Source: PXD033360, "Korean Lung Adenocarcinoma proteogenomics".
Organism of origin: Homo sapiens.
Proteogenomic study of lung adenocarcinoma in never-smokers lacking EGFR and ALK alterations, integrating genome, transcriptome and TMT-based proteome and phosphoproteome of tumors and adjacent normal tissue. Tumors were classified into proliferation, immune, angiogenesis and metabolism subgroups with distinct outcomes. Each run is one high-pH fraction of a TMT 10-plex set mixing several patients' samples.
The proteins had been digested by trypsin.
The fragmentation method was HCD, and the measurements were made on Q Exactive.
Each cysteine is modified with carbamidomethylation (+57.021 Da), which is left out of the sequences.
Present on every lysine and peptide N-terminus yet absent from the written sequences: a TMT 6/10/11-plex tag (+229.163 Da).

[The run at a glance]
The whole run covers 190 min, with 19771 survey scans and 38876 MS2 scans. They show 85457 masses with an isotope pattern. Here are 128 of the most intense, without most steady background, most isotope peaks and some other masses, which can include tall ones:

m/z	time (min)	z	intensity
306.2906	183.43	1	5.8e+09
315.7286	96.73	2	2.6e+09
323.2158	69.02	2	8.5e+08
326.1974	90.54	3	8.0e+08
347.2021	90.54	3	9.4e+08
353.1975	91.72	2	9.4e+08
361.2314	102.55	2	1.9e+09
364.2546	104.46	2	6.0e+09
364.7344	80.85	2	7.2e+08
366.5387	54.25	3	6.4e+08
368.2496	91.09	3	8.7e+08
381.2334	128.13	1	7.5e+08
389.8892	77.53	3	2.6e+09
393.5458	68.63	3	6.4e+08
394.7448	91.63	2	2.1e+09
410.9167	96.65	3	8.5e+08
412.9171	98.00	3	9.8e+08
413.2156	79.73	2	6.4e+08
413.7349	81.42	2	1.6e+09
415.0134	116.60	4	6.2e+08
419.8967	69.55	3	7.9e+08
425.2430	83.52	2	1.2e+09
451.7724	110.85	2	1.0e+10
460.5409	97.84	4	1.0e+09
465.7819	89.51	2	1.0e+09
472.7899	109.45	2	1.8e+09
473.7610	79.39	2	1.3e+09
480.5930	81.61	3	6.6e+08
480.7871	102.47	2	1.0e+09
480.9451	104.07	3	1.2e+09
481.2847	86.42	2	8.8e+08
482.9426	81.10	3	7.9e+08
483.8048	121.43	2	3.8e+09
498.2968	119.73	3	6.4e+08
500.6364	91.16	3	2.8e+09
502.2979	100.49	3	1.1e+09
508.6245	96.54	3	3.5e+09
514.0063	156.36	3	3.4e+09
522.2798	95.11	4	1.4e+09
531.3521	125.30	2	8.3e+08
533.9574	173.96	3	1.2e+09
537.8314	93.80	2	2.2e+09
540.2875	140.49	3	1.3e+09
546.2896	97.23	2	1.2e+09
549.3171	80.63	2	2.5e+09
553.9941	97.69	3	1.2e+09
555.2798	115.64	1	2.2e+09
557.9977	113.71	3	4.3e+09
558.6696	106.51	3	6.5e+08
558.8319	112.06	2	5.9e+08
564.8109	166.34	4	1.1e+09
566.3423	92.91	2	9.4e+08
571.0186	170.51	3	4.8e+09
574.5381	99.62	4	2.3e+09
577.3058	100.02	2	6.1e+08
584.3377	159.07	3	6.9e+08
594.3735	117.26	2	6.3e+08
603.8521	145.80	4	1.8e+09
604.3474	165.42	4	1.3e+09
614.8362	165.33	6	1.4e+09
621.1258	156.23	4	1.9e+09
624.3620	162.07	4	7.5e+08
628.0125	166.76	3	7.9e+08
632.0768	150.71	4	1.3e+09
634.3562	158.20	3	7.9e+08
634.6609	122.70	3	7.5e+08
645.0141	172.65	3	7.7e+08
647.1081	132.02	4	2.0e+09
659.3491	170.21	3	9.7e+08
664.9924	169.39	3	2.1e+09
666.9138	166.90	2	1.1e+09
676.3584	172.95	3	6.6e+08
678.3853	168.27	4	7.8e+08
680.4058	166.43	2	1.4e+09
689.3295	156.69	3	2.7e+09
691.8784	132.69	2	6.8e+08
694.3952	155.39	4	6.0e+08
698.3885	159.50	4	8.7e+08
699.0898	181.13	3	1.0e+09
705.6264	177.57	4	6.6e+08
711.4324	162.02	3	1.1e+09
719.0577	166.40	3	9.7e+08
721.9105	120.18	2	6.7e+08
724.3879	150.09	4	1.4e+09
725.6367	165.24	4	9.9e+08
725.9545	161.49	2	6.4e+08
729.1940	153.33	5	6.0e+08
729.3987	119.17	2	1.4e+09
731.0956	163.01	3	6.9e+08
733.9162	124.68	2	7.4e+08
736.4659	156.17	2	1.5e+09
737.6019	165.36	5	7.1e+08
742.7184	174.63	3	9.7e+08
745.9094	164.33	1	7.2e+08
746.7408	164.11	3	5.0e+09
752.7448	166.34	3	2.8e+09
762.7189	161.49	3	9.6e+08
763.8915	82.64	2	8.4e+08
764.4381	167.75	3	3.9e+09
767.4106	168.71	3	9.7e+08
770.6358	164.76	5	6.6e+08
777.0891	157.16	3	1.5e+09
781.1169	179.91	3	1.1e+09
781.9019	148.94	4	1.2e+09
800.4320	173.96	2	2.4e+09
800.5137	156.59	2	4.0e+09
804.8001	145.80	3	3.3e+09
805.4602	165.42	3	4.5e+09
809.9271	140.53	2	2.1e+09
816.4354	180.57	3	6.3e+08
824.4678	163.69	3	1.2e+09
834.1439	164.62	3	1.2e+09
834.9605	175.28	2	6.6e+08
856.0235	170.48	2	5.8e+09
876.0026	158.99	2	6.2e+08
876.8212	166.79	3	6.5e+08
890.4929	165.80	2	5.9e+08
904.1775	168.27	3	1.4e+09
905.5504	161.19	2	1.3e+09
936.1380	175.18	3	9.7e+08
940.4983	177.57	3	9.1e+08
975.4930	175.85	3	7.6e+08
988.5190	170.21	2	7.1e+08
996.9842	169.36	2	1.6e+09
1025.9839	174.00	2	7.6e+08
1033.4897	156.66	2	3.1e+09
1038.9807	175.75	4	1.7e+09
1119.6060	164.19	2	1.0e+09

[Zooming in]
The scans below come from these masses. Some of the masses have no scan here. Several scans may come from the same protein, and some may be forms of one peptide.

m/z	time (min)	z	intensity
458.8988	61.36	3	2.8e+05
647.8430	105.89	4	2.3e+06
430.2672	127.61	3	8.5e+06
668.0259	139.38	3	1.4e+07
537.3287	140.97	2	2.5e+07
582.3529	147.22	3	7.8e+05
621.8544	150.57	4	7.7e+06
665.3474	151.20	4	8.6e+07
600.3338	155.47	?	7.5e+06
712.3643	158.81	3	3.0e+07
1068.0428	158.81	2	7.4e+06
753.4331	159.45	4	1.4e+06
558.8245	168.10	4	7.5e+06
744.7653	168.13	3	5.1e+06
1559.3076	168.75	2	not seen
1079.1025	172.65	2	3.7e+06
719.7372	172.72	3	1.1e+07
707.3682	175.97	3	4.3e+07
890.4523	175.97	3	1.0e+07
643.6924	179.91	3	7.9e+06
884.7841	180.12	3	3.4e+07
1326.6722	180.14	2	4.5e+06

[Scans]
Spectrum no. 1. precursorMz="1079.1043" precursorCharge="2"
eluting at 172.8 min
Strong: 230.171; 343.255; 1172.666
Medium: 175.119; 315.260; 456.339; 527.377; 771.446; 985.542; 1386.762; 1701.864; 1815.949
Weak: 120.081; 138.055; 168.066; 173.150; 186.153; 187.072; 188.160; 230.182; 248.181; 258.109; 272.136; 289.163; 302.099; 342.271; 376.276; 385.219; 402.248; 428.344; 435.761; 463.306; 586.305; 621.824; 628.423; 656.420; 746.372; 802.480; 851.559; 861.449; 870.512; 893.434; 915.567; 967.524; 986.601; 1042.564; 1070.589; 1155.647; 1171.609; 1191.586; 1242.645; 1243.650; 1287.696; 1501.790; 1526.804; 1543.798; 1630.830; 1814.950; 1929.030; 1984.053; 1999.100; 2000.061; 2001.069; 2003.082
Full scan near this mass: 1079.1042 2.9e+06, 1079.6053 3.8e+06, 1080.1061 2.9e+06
Assignments: y1 at 175.119; internal GE at 187.072; whole tag at 230.171; internal GEA at 258.109; y2-NH3 at 272.136; y2 at 289.163; internal DGE at 302.099; a1 at 315.260; b1 at 343.255; y3-NH3 at 385.219; y3 at 402.248; a2 at 428.344; b2 at 456.339; b3 at 527.377; a4 at 628.423; b4 at 656.420; b5 at 771.446; y7 at 802.480; b6 at 870.512; y8 at 915.567; b7-H2O at 967.524; b7 at 985.542; y9 at 986.601; b8 at 1042.564; prec-NH3^2 at 1070.589; y11-NH3 at 1155.647; b9 at 1171.609; y11 at 1172.666; b10 at 1242.645; b10 isotope at 1243.650; y12 at 1287.696; y13 at 1386.762; y14 at 1501.790; b13 at 1543.798; y15 at 1630.830; y16 at 1701.864; y17 at 1814.950; y17 isotope at 1815.949
Ranked matches:
1) IIAEDVDGEALSTLVLNR | very high

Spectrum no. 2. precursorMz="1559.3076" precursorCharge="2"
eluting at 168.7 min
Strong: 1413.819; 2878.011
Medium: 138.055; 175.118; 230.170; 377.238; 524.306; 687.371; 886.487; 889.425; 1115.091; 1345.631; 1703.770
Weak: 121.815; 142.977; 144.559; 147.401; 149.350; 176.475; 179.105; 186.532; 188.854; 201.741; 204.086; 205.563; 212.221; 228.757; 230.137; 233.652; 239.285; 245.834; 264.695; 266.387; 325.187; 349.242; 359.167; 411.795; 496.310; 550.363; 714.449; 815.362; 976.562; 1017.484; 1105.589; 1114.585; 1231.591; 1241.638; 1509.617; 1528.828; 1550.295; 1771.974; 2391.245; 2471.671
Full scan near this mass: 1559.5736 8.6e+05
Assignments: y1 at 175.118; whole tag at 230.170; internal PVQ at 325.187; a1 at 349.242; internal DSR at 359.167; b1 at 377.238; a2 at 496.310; b2 at 524.306; b3 at 687.371; y15^2 at 886.487; b5 at 889.425; y8 at 976.562; b6 at 1017.484; y19-H2O^2 at 1105.589; y19^2 at 1114.585; y19^2 isotope at 1115.091; b9 at 1345.631; y12 at 1413.819; y13 at 1528.828; prec-NH3^2 at 1550.295; b12 at 1703.770; y15 at 1771.974
Ranked matches:
1) FFYSDQNVDSRDPVQLNLLYVQAR with an M+1 precursor | high

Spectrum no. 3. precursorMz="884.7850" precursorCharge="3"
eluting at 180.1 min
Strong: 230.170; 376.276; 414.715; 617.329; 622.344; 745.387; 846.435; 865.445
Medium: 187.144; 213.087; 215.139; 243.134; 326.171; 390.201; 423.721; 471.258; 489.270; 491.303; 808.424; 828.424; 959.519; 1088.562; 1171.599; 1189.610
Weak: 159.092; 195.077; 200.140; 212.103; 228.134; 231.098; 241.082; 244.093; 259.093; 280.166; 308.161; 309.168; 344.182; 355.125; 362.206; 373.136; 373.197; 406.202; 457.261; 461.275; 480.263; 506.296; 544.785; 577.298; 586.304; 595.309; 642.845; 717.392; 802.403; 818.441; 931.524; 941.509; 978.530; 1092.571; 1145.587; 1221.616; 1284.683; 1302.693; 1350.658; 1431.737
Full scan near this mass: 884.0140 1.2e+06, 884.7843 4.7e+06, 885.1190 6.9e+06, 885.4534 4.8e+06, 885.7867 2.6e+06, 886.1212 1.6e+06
Assignments: imm(W) at 159.092; internal TI-CO at 187.144; internal VQ-CO at 200.140; internal ET-H2O at 213.087; internal TI at 215.139; internal VQ at 228.134; whole tag at 230.170; internal ET at 231.098; internal EE-H2O at 241.082; internal IE at 243.134; internal EN at 244.093; internal EE at 259.093; internal TIE-H2O at 326.171; internal TIE at 344.182; internal EEN-H2O at 355.125; a1 at 362.206; internal EEN at 373.136; y1 at 376.276; b1 at 390.201; a2 at 461.275; b2-H2O at 471.258; b2 at 489.270; y2 at 491.303; b3 at 617.329; y3 at 622.344; a4 at 717.392; b4 at 745.387; y4 at 808.424; a5 at 818.441; b5-H2O at 828.424; b5 at 846.435; y5 at 865.445; a6 at 931.524; b6-H2O at 941.509; b6 at 959.519; y6 at 978.530; b7 at 1088.562; y7 at 1092.571; b8-H2O at 1171.599; b8 at 1189.610; y8 at 1221.616; b9-H2O at 1284.683; b9 at 1302.693; y9 at 1350.658; b10 at 1431.737
Ranked matches:
1) CVQQTIETIEENIGWMDK | very high

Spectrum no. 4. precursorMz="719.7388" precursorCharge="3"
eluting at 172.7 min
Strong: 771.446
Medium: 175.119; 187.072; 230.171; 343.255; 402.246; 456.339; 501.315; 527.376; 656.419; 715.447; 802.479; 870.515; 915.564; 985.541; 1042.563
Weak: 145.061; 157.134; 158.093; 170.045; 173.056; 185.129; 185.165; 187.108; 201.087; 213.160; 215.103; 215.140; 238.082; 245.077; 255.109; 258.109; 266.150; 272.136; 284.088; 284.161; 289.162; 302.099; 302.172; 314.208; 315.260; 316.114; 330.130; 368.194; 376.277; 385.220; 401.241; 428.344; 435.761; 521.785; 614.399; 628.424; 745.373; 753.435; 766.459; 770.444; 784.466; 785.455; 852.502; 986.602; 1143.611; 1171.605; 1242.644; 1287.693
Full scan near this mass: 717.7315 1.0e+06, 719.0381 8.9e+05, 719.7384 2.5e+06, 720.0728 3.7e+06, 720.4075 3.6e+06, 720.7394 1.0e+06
The same neutral mass as scan 1, in a different charge state and at about the same time. The peaks in common include that scan's b10, y1, y2, y3, y7, y8, y9 and y12.
Assignments: internal DG-CO at 145.061; internal IA-CO at 157.134; y1-NH3 at 158.093; internal DG at 173.056; y1 at 175.119; internal IA at 185.129; internal LV-CO at 185.165; internal GE at 187.072; internal DV-CO at 187.108; internal AE at 201.087; internal LV at 213.160; internal DV at 215.103; internal TL at 215.140; whole tag at 230.171; internal ED at 245.077; internal GEA at 258.109; y2-NH3 at 272.136; internal DGE-H2O at 284.088; internal LST-H2O at 284.161; y2 at 289.162; internal DGE at 302.099; internal LST at 302.172; internal TLV at 314.208; a1 at 315.260; internal AED at 316.114; internal DVD at 330.130; b1 at 343.255; y3-NH3 at 385.220; internal STLV at 401.241; y3 at 402.246; a2 at 428.344; b2 at 456.339; y4 at 501.315; b3 at 527.376; y5 at 614.399; a4 at 628.424; b4 at 656.419; y6 at 715.447; b5-H2O at 753.435; b5 at 771.446; y7-H2O at 784.466; y7-NH3 at 785.455; y7 at 802.479; b6-H2O at 852.502; b6 at 870.515; y8 at 915.564; b7 at 985.541; y9 at 986.602; b8 at 1042.563; a9 at 1143.611; b9 at 1171.605; b10 at 1242.644; y12 at 1287.693
Ranked matches:
1) IIAEDVDGEALSTLVLNR | very high

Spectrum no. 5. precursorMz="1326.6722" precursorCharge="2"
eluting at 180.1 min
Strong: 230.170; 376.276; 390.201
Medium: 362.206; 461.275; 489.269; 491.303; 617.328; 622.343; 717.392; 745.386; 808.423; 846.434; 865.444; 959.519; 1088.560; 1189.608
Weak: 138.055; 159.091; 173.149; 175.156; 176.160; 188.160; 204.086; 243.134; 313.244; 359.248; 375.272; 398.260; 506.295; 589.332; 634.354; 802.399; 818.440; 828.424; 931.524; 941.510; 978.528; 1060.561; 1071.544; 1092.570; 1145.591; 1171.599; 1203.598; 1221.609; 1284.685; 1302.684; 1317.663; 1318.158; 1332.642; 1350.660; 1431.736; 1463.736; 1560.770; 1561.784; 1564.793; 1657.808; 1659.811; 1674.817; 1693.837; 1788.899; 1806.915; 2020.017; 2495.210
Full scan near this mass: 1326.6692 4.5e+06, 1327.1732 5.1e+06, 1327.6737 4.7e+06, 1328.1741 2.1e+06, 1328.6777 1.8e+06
The same neutral mass as scan 3, in a different charge state and at about the same time. The peaks in common include that scan's y2, y3, y4, y5, y6, y7, y8 and y9.
Assignments: imm(W) at 159.091; whole tag at 230.170; internal IE at 243.134; y1-NH3 at 359.248; a1 at 362.206; y1 at 376.276; b1 at 390.201; a2 at 461.275; b2 at 489.269; y2 at 491.303; a3 at 589.332; b3 at 617.328; y3 at 622.343; a4 at 717.392; b4 at 745.386; y4 at 808.423; a5 at 818.440; b5-H2O at 828.424; b5 at 846.434; y5 at 865.444; a6 at 931.524; b6-H2O at 941.510; b6 at 959.519; y6 at 978.528; a7 at 1060.561; b7-NH3 at 1071.544; b7 at 1088.560; y7 at 1092.570; b8-H2O at 1171.599; b8 at 1189.608; y8-H2O at 1203.598; y8 at 1221.609; b9-H2O at 1284.685; b9 at 1302.684; prec-H2O^2 at 1317.663; prec-NH3^2 at 1318.158; y9-H2O at 1332.642; y9 at 1350.660; b10 at 1431.736; y10 at 1463.736; b11 at 1560.770; b11 isotope at 1561.784; y11 at 1564.793; b12-NH3 at 1657.808; b12 at 1674.817; y12 at 1693.837; y13-H2O at 1788.899; y13 at 1806.915
Ranked matches:
1) CVQQTIETIEENIGWMDK | very high

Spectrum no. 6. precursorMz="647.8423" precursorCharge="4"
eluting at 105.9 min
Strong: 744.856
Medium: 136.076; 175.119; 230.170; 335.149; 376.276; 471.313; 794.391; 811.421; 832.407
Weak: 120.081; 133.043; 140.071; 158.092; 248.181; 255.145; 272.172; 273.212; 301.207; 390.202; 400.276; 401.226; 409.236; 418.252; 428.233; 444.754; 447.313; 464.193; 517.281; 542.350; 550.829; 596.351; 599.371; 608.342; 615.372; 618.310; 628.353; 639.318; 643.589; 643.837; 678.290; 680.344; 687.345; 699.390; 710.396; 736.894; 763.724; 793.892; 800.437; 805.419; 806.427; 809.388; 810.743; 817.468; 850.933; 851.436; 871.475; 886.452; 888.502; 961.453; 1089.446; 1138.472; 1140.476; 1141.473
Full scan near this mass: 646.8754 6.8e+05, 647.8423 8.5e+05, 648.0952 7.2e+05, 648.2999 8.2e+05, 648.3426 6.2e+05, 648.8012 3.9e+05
Assignments: imm(C(cam)) at 133.043; y1-NH3 at 158.092; y1 at 175.119; whole tag at 230.170; a1 at 273.212; b1 at 301.207; b2 at 400.276; y3-NH3 at 401.226; y7^2 at 409.236; y3 at 418.252; y8^2 at 444.754; b3 at 471.313; b4 at 542.350; y10^2 at 550.829; b5 at 599.371; y11^2 at 608.342; y5-NH3 at 628.353; prec-NH3^4 at 643.589; prec-NH3^4 isotope at 643.837; b11^2 at 687.345; y6-NH3 at 699.390; y13^2 at 736.894; b12^2 at 744.856; b13^2 at 794.391; b21^3 at 805.419; y14-NH3^2 at 806.427; y7 at 817.468; b14^2 at 850.933; b14^2 isotope at 851.436; y8-NH3 at 871.475; b15^2 at 886.452; y8 at 888.502
Ranked matches:
1) AVAAGNSCRQEDVIATANLSRR | very high
Likely interfering peptide: CIDVDECR (2+, m/z 648.30): y2 at 335.149; y3 at 464.193; b3 at 618.310; y5 at 678.290; b5 at 832.407; b6 at 961.453

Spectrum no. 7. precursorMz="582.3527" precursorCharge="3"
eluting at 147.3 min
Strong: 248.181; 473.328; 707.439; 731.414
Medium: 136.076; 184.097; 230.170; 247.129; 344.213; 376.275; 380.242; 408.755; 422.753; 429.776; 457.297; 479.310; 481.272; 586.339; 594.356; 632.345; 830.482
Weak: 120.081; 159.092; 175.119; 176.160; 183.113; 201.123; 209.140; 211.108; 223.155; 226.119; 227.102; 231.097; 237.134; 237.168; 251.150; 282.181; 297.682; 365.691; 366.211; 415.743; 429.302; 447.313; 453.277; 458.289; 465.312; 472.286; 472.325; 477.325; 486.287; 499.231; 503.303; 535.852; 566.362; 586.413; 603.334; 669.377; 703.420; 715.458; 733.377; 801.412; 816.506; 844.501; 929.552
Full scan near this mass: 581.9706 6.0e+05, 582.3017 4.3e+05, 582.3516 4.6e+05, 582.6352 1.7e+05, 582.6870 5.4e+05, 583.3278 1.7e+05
Assignments: whole tag at 230.170; y2^2 at 237.168; y1 at 376.275; y5^2 at 408.755; y6^2 at 458.289; y11^3 at 472.286; y2 at 473.328; b3 at 503.303; y3 at 586.413; b4 at 632.345; a5 at 703.420; y4 at 715.458; b5 at 731.414; y5 at 816.506; b6 at 830.482; b7 at 929.552
Ranked matches:
1) TTAEVVVTEIPK | very high

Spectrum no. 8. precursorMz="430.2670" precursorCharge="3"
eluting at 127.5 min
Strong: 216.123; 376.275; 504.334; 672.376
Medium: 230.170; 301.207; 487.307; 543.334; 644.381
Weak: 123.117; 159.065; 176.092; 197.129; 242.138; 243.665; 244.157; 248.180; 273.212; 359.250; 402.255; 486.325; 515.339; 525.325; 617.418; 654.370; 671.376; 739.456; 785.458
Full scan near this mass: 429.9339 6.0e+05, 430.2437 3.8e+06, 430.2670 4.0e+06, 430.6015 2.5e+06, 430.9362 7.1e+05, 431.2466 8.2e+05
Assignments: whole tag at 230.170; y2-NH3^2 at 244.157; a1 at 273.212; b1 at 301.207; y1-NH3 at 359.250; y1 at 376.275; a2 at 402.255; y2-H2O at 486.325; y2-NH3 at 487.307; y2 at 504.334; a3 at 515.339; b3-H2O at 525.325; b3 at 543.334; y3 at 617.418; a4 at 644.381; b4-H2O at 654.370; b4 at 672.376; b5 at 785.458
Ranked matches:
1) AELEIQK | moderate
2) AELELQK | very low
Mass alone cannot separate the I and L versions.

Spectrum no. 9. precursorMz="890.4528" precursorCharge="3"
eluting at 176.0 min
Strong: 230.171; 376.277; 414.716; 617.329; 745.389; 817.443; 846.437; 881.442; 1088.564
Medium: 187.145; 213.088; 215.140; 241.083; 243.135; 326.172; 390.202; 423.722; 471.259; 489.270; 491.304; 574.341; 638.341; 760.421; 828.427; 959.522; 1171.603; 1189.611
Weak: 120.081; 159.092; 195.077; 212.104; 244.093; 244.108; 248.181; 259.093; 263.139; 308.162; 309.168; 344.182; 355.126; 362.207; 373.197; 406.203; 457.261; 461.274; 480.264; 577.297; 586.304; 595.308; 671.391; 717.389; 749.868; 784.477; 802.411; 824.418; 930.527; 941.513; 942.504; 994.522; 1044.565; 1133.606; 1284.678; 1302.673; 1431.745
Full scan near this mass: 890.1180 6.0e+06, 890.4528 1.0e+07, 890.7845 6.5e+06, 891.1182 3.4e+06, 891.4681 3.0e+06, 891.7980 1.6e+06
Assignments: imm(W) at 159.092; internal TI-CO at 187.145; internal TI at 215.140; whole tag at 230.171; internal EE-H2O at 241.083; internal IE at 243.135; internal EN at 244.093; internal GW at 244.108; internal EE at 259.093; internal TIE-H2O at 326.172; internal TIE at 344.182; a1 at 362.207; y1 at 376.277; b1 at 390.202; a2 at 461.274; b2-H2O at 471.259; b2 at 489.270; y2 at 491.304; y3-CH4SO at 574.341; b3 at 617.329; y3 at 638.341; a4 at 717.389; b4 at 745.389; y4-CH4SO at 760.421; y5-CH4SO at 817.443; y4 at 824.418; b5-H2O at 828.427; b5 at 846.437; y5 at 881.442; y6-CH4SO at 930.527; b6-H2O at 941.513; b6 at 959.522; y6 at 994.522; y7-CH4SO at 1044.565; b7 at 1088.564; b8-H2O at 1171.603; b8 at 1189.611; b9-H2O at 1284.678; b10 at 1431.745
Ranked matches:
1) CVQQTIETIEENIGWM[Oxidation]DK with an M+1 precursor | very high

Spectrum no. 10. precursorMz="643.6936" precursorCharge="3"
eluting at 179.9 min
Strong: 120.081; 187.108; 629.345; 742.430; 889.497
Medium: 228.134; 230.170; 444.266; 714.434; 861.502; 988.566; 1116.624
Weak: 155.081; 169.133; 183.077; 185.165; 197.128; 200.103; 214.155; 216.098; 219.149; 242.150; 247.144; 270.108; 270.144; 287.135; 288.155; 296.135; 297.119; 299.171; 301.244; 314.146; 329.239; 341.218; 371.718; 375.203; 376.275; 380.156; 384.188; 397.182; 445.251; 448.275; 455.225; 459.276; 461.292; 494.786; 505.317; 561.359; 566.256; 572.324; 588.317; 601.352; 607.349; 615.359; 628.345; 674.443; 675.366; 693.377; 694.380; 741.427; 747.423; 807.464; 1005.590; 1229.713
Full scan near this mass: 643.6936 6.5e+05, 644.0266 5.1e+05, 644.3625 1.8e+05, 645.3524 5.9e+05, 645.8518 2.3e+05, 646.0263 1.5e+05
Assignments: imm(F) at 120.081; y2 at 187.108; internal QA at 200.103; internal QL-CO at 214.155; internal NT at 216.098; internal FV-CO at 219.149; internal VQ at 228.134; whole tag at 230.170; internal QL at 242.150; internal FV at 247.144; y3-H2O at 270.144; internal ANT at 287.135; y3 at 288.155; internal QGL at 299.171; a1 at 301.244; internal QAN at 314.146; b1 at 329.239; internal VQL at 341.218; internal FVQ at 375.203; y4-H2O at 384.188; b2 at 444.266; y5-H2O at 455.225; b3 at 572.324; a4 at 601.352; b4 at 629.345; a5 at 714.434; b5 at 742.430; a6 at 861.502; b6 at 889.497; b7 at 988.566; b8 at 1116.624; b9 at 1229.713
Ranked matches:
1) VDQGLFVQLVQANTPA | very high

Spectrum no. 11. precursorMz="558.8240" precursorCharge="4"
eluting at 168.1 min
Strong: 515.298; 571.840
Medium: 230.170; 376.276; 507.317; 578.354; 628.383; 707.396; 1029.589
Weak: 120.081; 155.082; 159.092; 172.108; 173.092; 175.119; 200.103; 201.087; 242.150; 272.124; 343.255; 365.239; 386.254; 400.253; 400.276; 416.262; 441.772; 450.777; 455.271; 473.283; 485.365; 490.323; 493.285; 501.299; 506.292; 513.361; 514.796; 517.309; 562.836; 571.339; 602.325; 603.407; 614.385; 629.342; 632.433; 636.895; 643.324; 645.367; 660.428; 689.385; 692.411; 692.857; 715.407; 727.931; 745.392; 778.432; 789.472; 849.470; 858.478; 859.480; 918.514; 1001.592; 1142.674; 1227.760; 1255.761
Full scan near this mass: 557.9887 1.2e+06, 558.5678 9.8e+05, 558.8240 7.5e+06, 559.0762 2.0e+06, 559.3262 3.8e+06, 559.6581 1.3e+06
Assignments: internal QA-CO at 172.108; internal AE-CO at 173.092; internal QA at 200.103; internal AE at 201.087; whole tag at 230.170; internal IQ at 242.150; internal AAE at 272.124; y1 at 376.276; b6^2 at 400.253; b7-H2O^2 at 441.772; b7^2 at 450.777; b8-H2O^2 at 506.292; y2 at 507.317; b8^2 at 515.298; b9-H2O^2 at 562.836; b9^2 at 571.840; y3 at 578.354; b10^2 at 628.383; y4-H2O at 689.385; b11^2 at 692.411; y4 at 707.396; b12^2 at 727.931; y5 at 778.432; y6 at 849.470; a8 at 1001.592; b8 at 1029.589; b9 at 1142.674; a10 at 1227.760; b10 at 1255.761
Ranked matches:
1) RVAGSVTELIQAAEAMK | very high

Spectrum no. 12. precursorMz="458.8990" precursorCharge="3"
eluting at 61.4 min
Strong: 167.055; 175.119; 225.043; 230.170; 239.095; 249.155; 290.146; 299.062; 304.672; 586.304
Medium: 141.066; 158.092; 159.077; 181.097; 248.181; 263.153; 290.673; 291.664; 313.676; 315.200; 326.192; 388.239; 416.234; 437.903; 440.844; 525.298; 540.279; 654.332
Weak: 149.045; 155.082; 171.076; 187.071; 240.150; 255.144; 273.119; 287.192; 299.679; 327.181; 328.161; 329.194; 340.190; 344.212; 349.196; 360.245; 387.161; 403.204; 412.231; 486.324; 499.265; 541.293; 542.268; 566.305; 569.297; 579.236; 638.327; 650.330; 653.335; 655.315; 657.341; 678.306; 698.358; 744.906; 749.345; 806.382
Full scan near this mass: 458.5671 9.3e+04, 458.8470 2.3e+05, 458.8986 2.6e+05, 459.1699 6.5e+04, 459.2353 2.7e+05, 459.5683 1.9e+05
Assignments: y1-NH3 at 158.092; y1 at 175.119; whole tag at 230.170; b3^2 at 263.153; y2-NH3 at 273.119; b1 at 287.192; y2 at 290.146; b4-H2O^2 at 304.672; b4^2 at 313.676; b5-H2O^2 at 340.190; b5^2 at 349.196; a2 at 360.245; y3-H2O at 387.161; b2 at 388.239; b3 at 525.298; y5 at 579.236; y6 at 678.306; y7 at 749.345
Ranked matches:
1) GTHTAVSSN[Deamidated]DR | very high

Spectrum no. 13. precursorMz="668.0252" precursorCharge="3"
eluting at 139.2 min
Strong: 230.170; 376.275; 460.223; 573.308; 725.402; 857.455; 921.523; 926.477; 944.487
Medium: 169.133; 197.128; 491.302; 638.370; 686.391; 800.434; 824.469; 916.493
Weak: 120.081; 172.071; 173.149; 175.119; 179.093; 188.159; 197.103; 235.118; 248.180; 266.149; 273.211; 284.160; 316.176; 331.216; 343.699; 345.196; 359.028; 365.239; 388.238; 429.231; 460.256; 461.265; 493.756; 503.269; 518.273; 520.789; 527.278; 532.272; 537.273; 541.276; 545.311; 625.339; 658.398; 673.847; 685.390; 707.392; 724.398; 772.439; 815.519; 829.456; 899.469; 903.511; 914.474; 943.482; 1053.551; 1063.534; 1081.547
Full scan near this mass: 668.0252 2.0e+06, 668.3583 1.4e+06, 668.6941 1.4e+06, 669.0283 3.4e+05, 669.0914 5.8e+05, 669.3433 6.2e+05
Assignments: imm(F) at 120.081; internal PV-CO at 169.133; internal NG at 172.071; internal PV at 197.128; whole tag at 230.170; internal HP at 235.118; internal PVS-H2O at 266.149; internal PVS at 284.160; b1 at 345.196; y1 at 376.275; b2 at 460.223; y6^2 at 461.265; y2 at 491.302; y7-H2O^2 at 520.789; b8-H2O^2 at 532.272; b8^2 at 541.276; a3 at 545.311; b3 at 573.308; y3 at 638.370; a4 at 658.398; b11-H2O^2 at 673.847; b4 at 686.391; y4-H2O at 707.392; y4 at 725.402; a5 at 772.439; b5 at 800.434; y5 at 824.469; a6 at 829.456; b6 at 857.455; y6-H2O at 903.511; a7 at 916.493; y6 at 921.523; b7-H2O at 926.477; b7 at 944.487; a8 at 1053.551; b8-H2O at 1063.534; b8 at 1081.547
Ranked matches:
1) DDILNGSHPVSFDK | very high

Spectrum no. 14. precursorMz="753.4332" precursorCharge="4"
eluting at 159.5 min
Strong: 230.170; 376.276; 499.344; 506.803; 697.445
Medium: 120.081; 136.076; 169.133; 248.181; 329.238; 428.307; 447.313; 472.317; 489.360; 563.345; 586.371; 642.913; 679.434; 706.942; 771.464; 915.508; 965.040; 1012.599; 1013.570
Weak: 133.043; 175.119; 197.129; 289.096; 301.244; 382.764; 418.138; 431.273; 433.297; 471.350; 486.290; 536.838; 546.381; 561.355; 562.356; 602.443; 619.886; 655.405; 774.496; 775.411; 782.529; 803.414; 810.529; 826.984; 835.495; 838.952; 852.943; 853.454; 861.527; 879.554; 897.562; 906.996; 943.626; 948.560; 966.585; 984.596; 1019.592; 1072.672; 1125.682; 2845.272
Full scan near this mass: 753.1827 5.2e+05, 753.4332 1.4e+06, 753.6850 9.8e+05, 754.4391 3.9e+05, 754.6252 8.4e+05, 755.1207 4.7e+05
Assignments: imm(C(cam)) at 133.043; internal PV-CO at 169.133; internal PV at 197.129; whole tag at 230.170; internal CQ at 289.096; a1 at 301.244; b1 at 329.238; y1 at 376.276; internal CQE at 418.138; b2 at 428.307; y2 at 447.313; a3 at 471.350; y7^2 at 472.317; b3 at 499.344; y8^2 at 536.838; y3 at 546.381; y9^2 at 586.371; y10^2 at 642.913; b5-H2O at 679.434; b5 at 697.445; y11^2 at 706.942; y12^2 at 771.464; a6 at 782.529; b6 at 810.529; y13-NH3^2 at 826.984; y13^2 at 835.495; b7-H2O at 879.554; b7 at 897.562; y14-NH3^2 at 906.996; y14^2 at 915.508; y7 at 943.626; y15^2 at 965.040; b8-H2O at 966.585; b8 at 984.596; y16^2 at 1013.570; y8 at 1072.672
Ranked matches:
1) VVAPTISSPVCQEQLVEAGRLVAK with an M+1 precursor | very high

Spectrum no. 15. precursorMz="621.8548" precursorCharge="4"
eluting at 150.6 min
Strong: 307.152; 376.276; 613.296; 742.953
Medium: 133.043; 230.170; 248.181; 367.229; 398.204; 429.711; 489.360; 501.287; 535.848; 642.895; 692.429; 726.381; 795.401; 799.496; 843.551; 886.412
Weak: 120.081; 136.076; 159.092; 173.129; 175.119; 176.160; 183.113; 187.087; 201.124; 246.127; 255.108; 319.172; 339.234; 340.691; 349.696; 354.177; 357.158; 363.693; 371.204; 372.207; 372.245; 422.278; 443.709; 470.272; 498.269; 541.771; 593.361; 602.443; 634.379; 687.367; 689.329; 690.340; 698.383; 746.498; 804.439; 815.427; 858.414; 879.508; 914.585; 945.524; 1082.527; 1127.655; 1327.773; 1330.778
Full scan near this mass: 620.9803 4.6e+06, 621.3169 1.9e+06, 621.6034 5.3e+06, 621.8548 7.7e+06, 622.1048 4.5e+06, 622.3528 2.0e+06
Assignments: imm(C(cam)) at 133.043; internal TV-CO at 173.129; internal TV-H2O at 183.113; internal TV at 201.124; whole tag at 230.170; b3^2 at 307.152; a1 at 339.234; b4^2 at 363.693; b1 at 367.229; internal VDR at 371.204; y1 at 376.276; y6^2 at 422.278; b5^2 at 443.709; a2 at 470.272; y2 at 489.360; b2 at 498.269; y8^2 at 535.848; b7-H2O^2 at 541.771; y9^2 at 593.361; y3 at 602.443; b3 at 613.296; y10-NH3^2 at 634.379; y10^2 at 642.895; y11^2 at 692.429; a4 at 698.383; b4 at 726.381; y12^2 at 742.953; y5 at 746.498; y13^2 at 799.496; y6 at 843.551; a5 at 858.414; y14^2 at 879.508; b5 at 886.412; y7 at 914.585; b7-H2O at 1082.527
Ranked matches:
1) HMDLCLTVVDRAPGSLIK with an M+1 precursor | very high

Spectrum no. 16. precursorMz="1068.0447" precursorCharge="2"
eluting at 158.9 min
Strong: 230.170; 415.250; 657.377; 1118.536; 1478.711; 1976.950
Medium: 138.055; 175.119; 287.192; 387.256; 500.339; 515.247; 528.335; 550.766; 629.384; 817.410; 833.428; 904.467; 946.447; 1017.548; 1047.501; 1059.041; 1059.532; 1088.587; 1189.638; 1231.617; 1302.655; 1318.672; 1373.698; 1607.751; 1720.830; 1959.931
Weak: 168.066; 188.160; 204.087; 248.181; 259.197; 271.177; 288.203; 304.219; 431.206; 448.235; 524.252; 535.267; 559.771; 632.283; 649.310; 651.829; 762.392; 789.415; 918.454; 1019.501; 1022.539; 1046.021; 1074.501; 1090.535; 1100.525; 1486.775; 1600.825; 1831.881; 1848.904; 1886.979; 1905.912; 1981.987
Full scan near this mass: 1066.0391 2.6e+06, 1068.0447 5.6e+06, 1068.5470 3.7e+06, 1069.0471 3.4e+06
Assignments: y1 at 175.119; whole tag at 230.170; a1 at 259.197; y2-NH3 at 271.177; b1 at 287.192; y2 at 288.203; a2 at 387.256; b2 at 415.250; y3-NH3 at 431.206; y3 at 448.235; a3 at 500.339; b3 at 528.335; y4 at 535.267; a4 at 629.384; y5-NH3 at 632.283; y5 at 649.310; b4 at 657.377; y6 at 762.392; a5 at 789.415; b5 at 817.410; y7 at 833.428; y8 at 904.467; a6 at 918.454; b6 at 946.447; y9 at 1017.548; a7 at 1019.501; b7 at 1047.501; prec-H2O^2 at 1059.041; prec-NH3^2 at 1059.532; y10 at 1088.587; a8 at 1090.535; b8-H2O at 1100.525; b8 at 1118.536; y11 at 1189.638; b9 at 1231.617; b10 at 1302.655; y12 at 1318.672; b11 at 1373.698; y13 at 1478.711; b12 at 1486.775; b13 at 1600.825; y14 at 1607.751; y15 at 1720.830; y16-NH3 at 1831.881; y16 at 1848.904
Ranked matches:
1) GQLECETAIAALNSCLR | very high

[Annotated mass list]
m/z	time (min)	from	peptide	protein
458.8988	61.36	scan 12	GTHTAVSSN[Deamidated]DR	ERAP1
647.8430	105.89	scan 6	AVAAGNSCRQEDVIATANLSRR	TLN1
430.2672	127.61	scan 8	AELEIQK (I or L uncertain)	APRT (or a close relative)
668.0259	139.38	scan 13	DDILNGSHPVSFDK	TLN1
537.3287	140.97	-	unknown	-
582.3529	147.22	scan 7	TTAEVVVTEIPK	HSPD1
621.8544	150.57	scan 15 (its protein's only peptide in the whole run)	HMDLCLTVVDRAPGSLIK with an M+1 precursor	GALNT2 (rests on one peptide)
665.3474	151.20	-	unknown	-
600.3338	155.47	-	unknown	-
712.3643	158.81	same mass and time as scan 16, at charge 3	GQLECETAIAALNSCLR	TLN1
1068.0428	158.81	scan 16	GQLECETAIAALNSCLR	TLN1
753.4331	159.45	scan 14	VVAPTISSPVCQEQLVEAGRLVAK with an M+1 precursor	TLN1
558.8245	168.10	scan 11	RVAGSVTELIQAAEAMK	TLN1
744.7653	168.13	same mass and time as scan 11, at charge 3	RVAGSVTELIQAAEAMK	TLN1
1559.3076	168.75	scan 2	FFYSDQNVDSRDPVQLNLLYVQAR with an M+1 precursor	TLN1 (or a close relative)
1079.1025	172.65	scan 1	IIAEDVDGEALSTLVLNR	HSPD1
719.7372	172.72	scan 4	IIAEDVDGEALSTLVLNR	HSPD1
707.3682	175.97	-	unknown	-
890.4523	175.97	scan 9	CVQQTIETIEENIGWM[Oxidation]DK with an M+1 precursor	ERAP1
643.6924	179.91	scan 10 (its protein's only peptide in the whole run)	VDQGLFVQLVQANTPA	SDCBP2 (rests on one peptide)
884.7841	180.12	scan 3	CVQQTIETIEENIGWMDK	ERAP1
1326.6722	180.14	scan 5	CVQQTIETIEENIGWMDK	ERAP1

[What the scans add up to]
- Scans 1, 4 and 7: 2 peptides of 60 kDa heat shock protein, mitochondrial (HSPD1, P10809). These scans cover residues 273-290 and 540-551 of its 573 residues.
- Scans 2, 6, 11, 13, 14 and 16: 6 peptides of Talin-1 (TLN1, Q9Y490). These scans cover residues 197-234, 722-745, 1657-1673, 2189-2210 and 2275-2291 of its 2541 residues. 1 of the peptides could also come from a close relative.
- Scans 3, 5, 9 and 12: 2 peptides of Endoplasmic reticulum aminopeptidase 1 (ERAP1, Q9NZ08). These scans cover residues 626-636 and 907-924 of its 941 residues.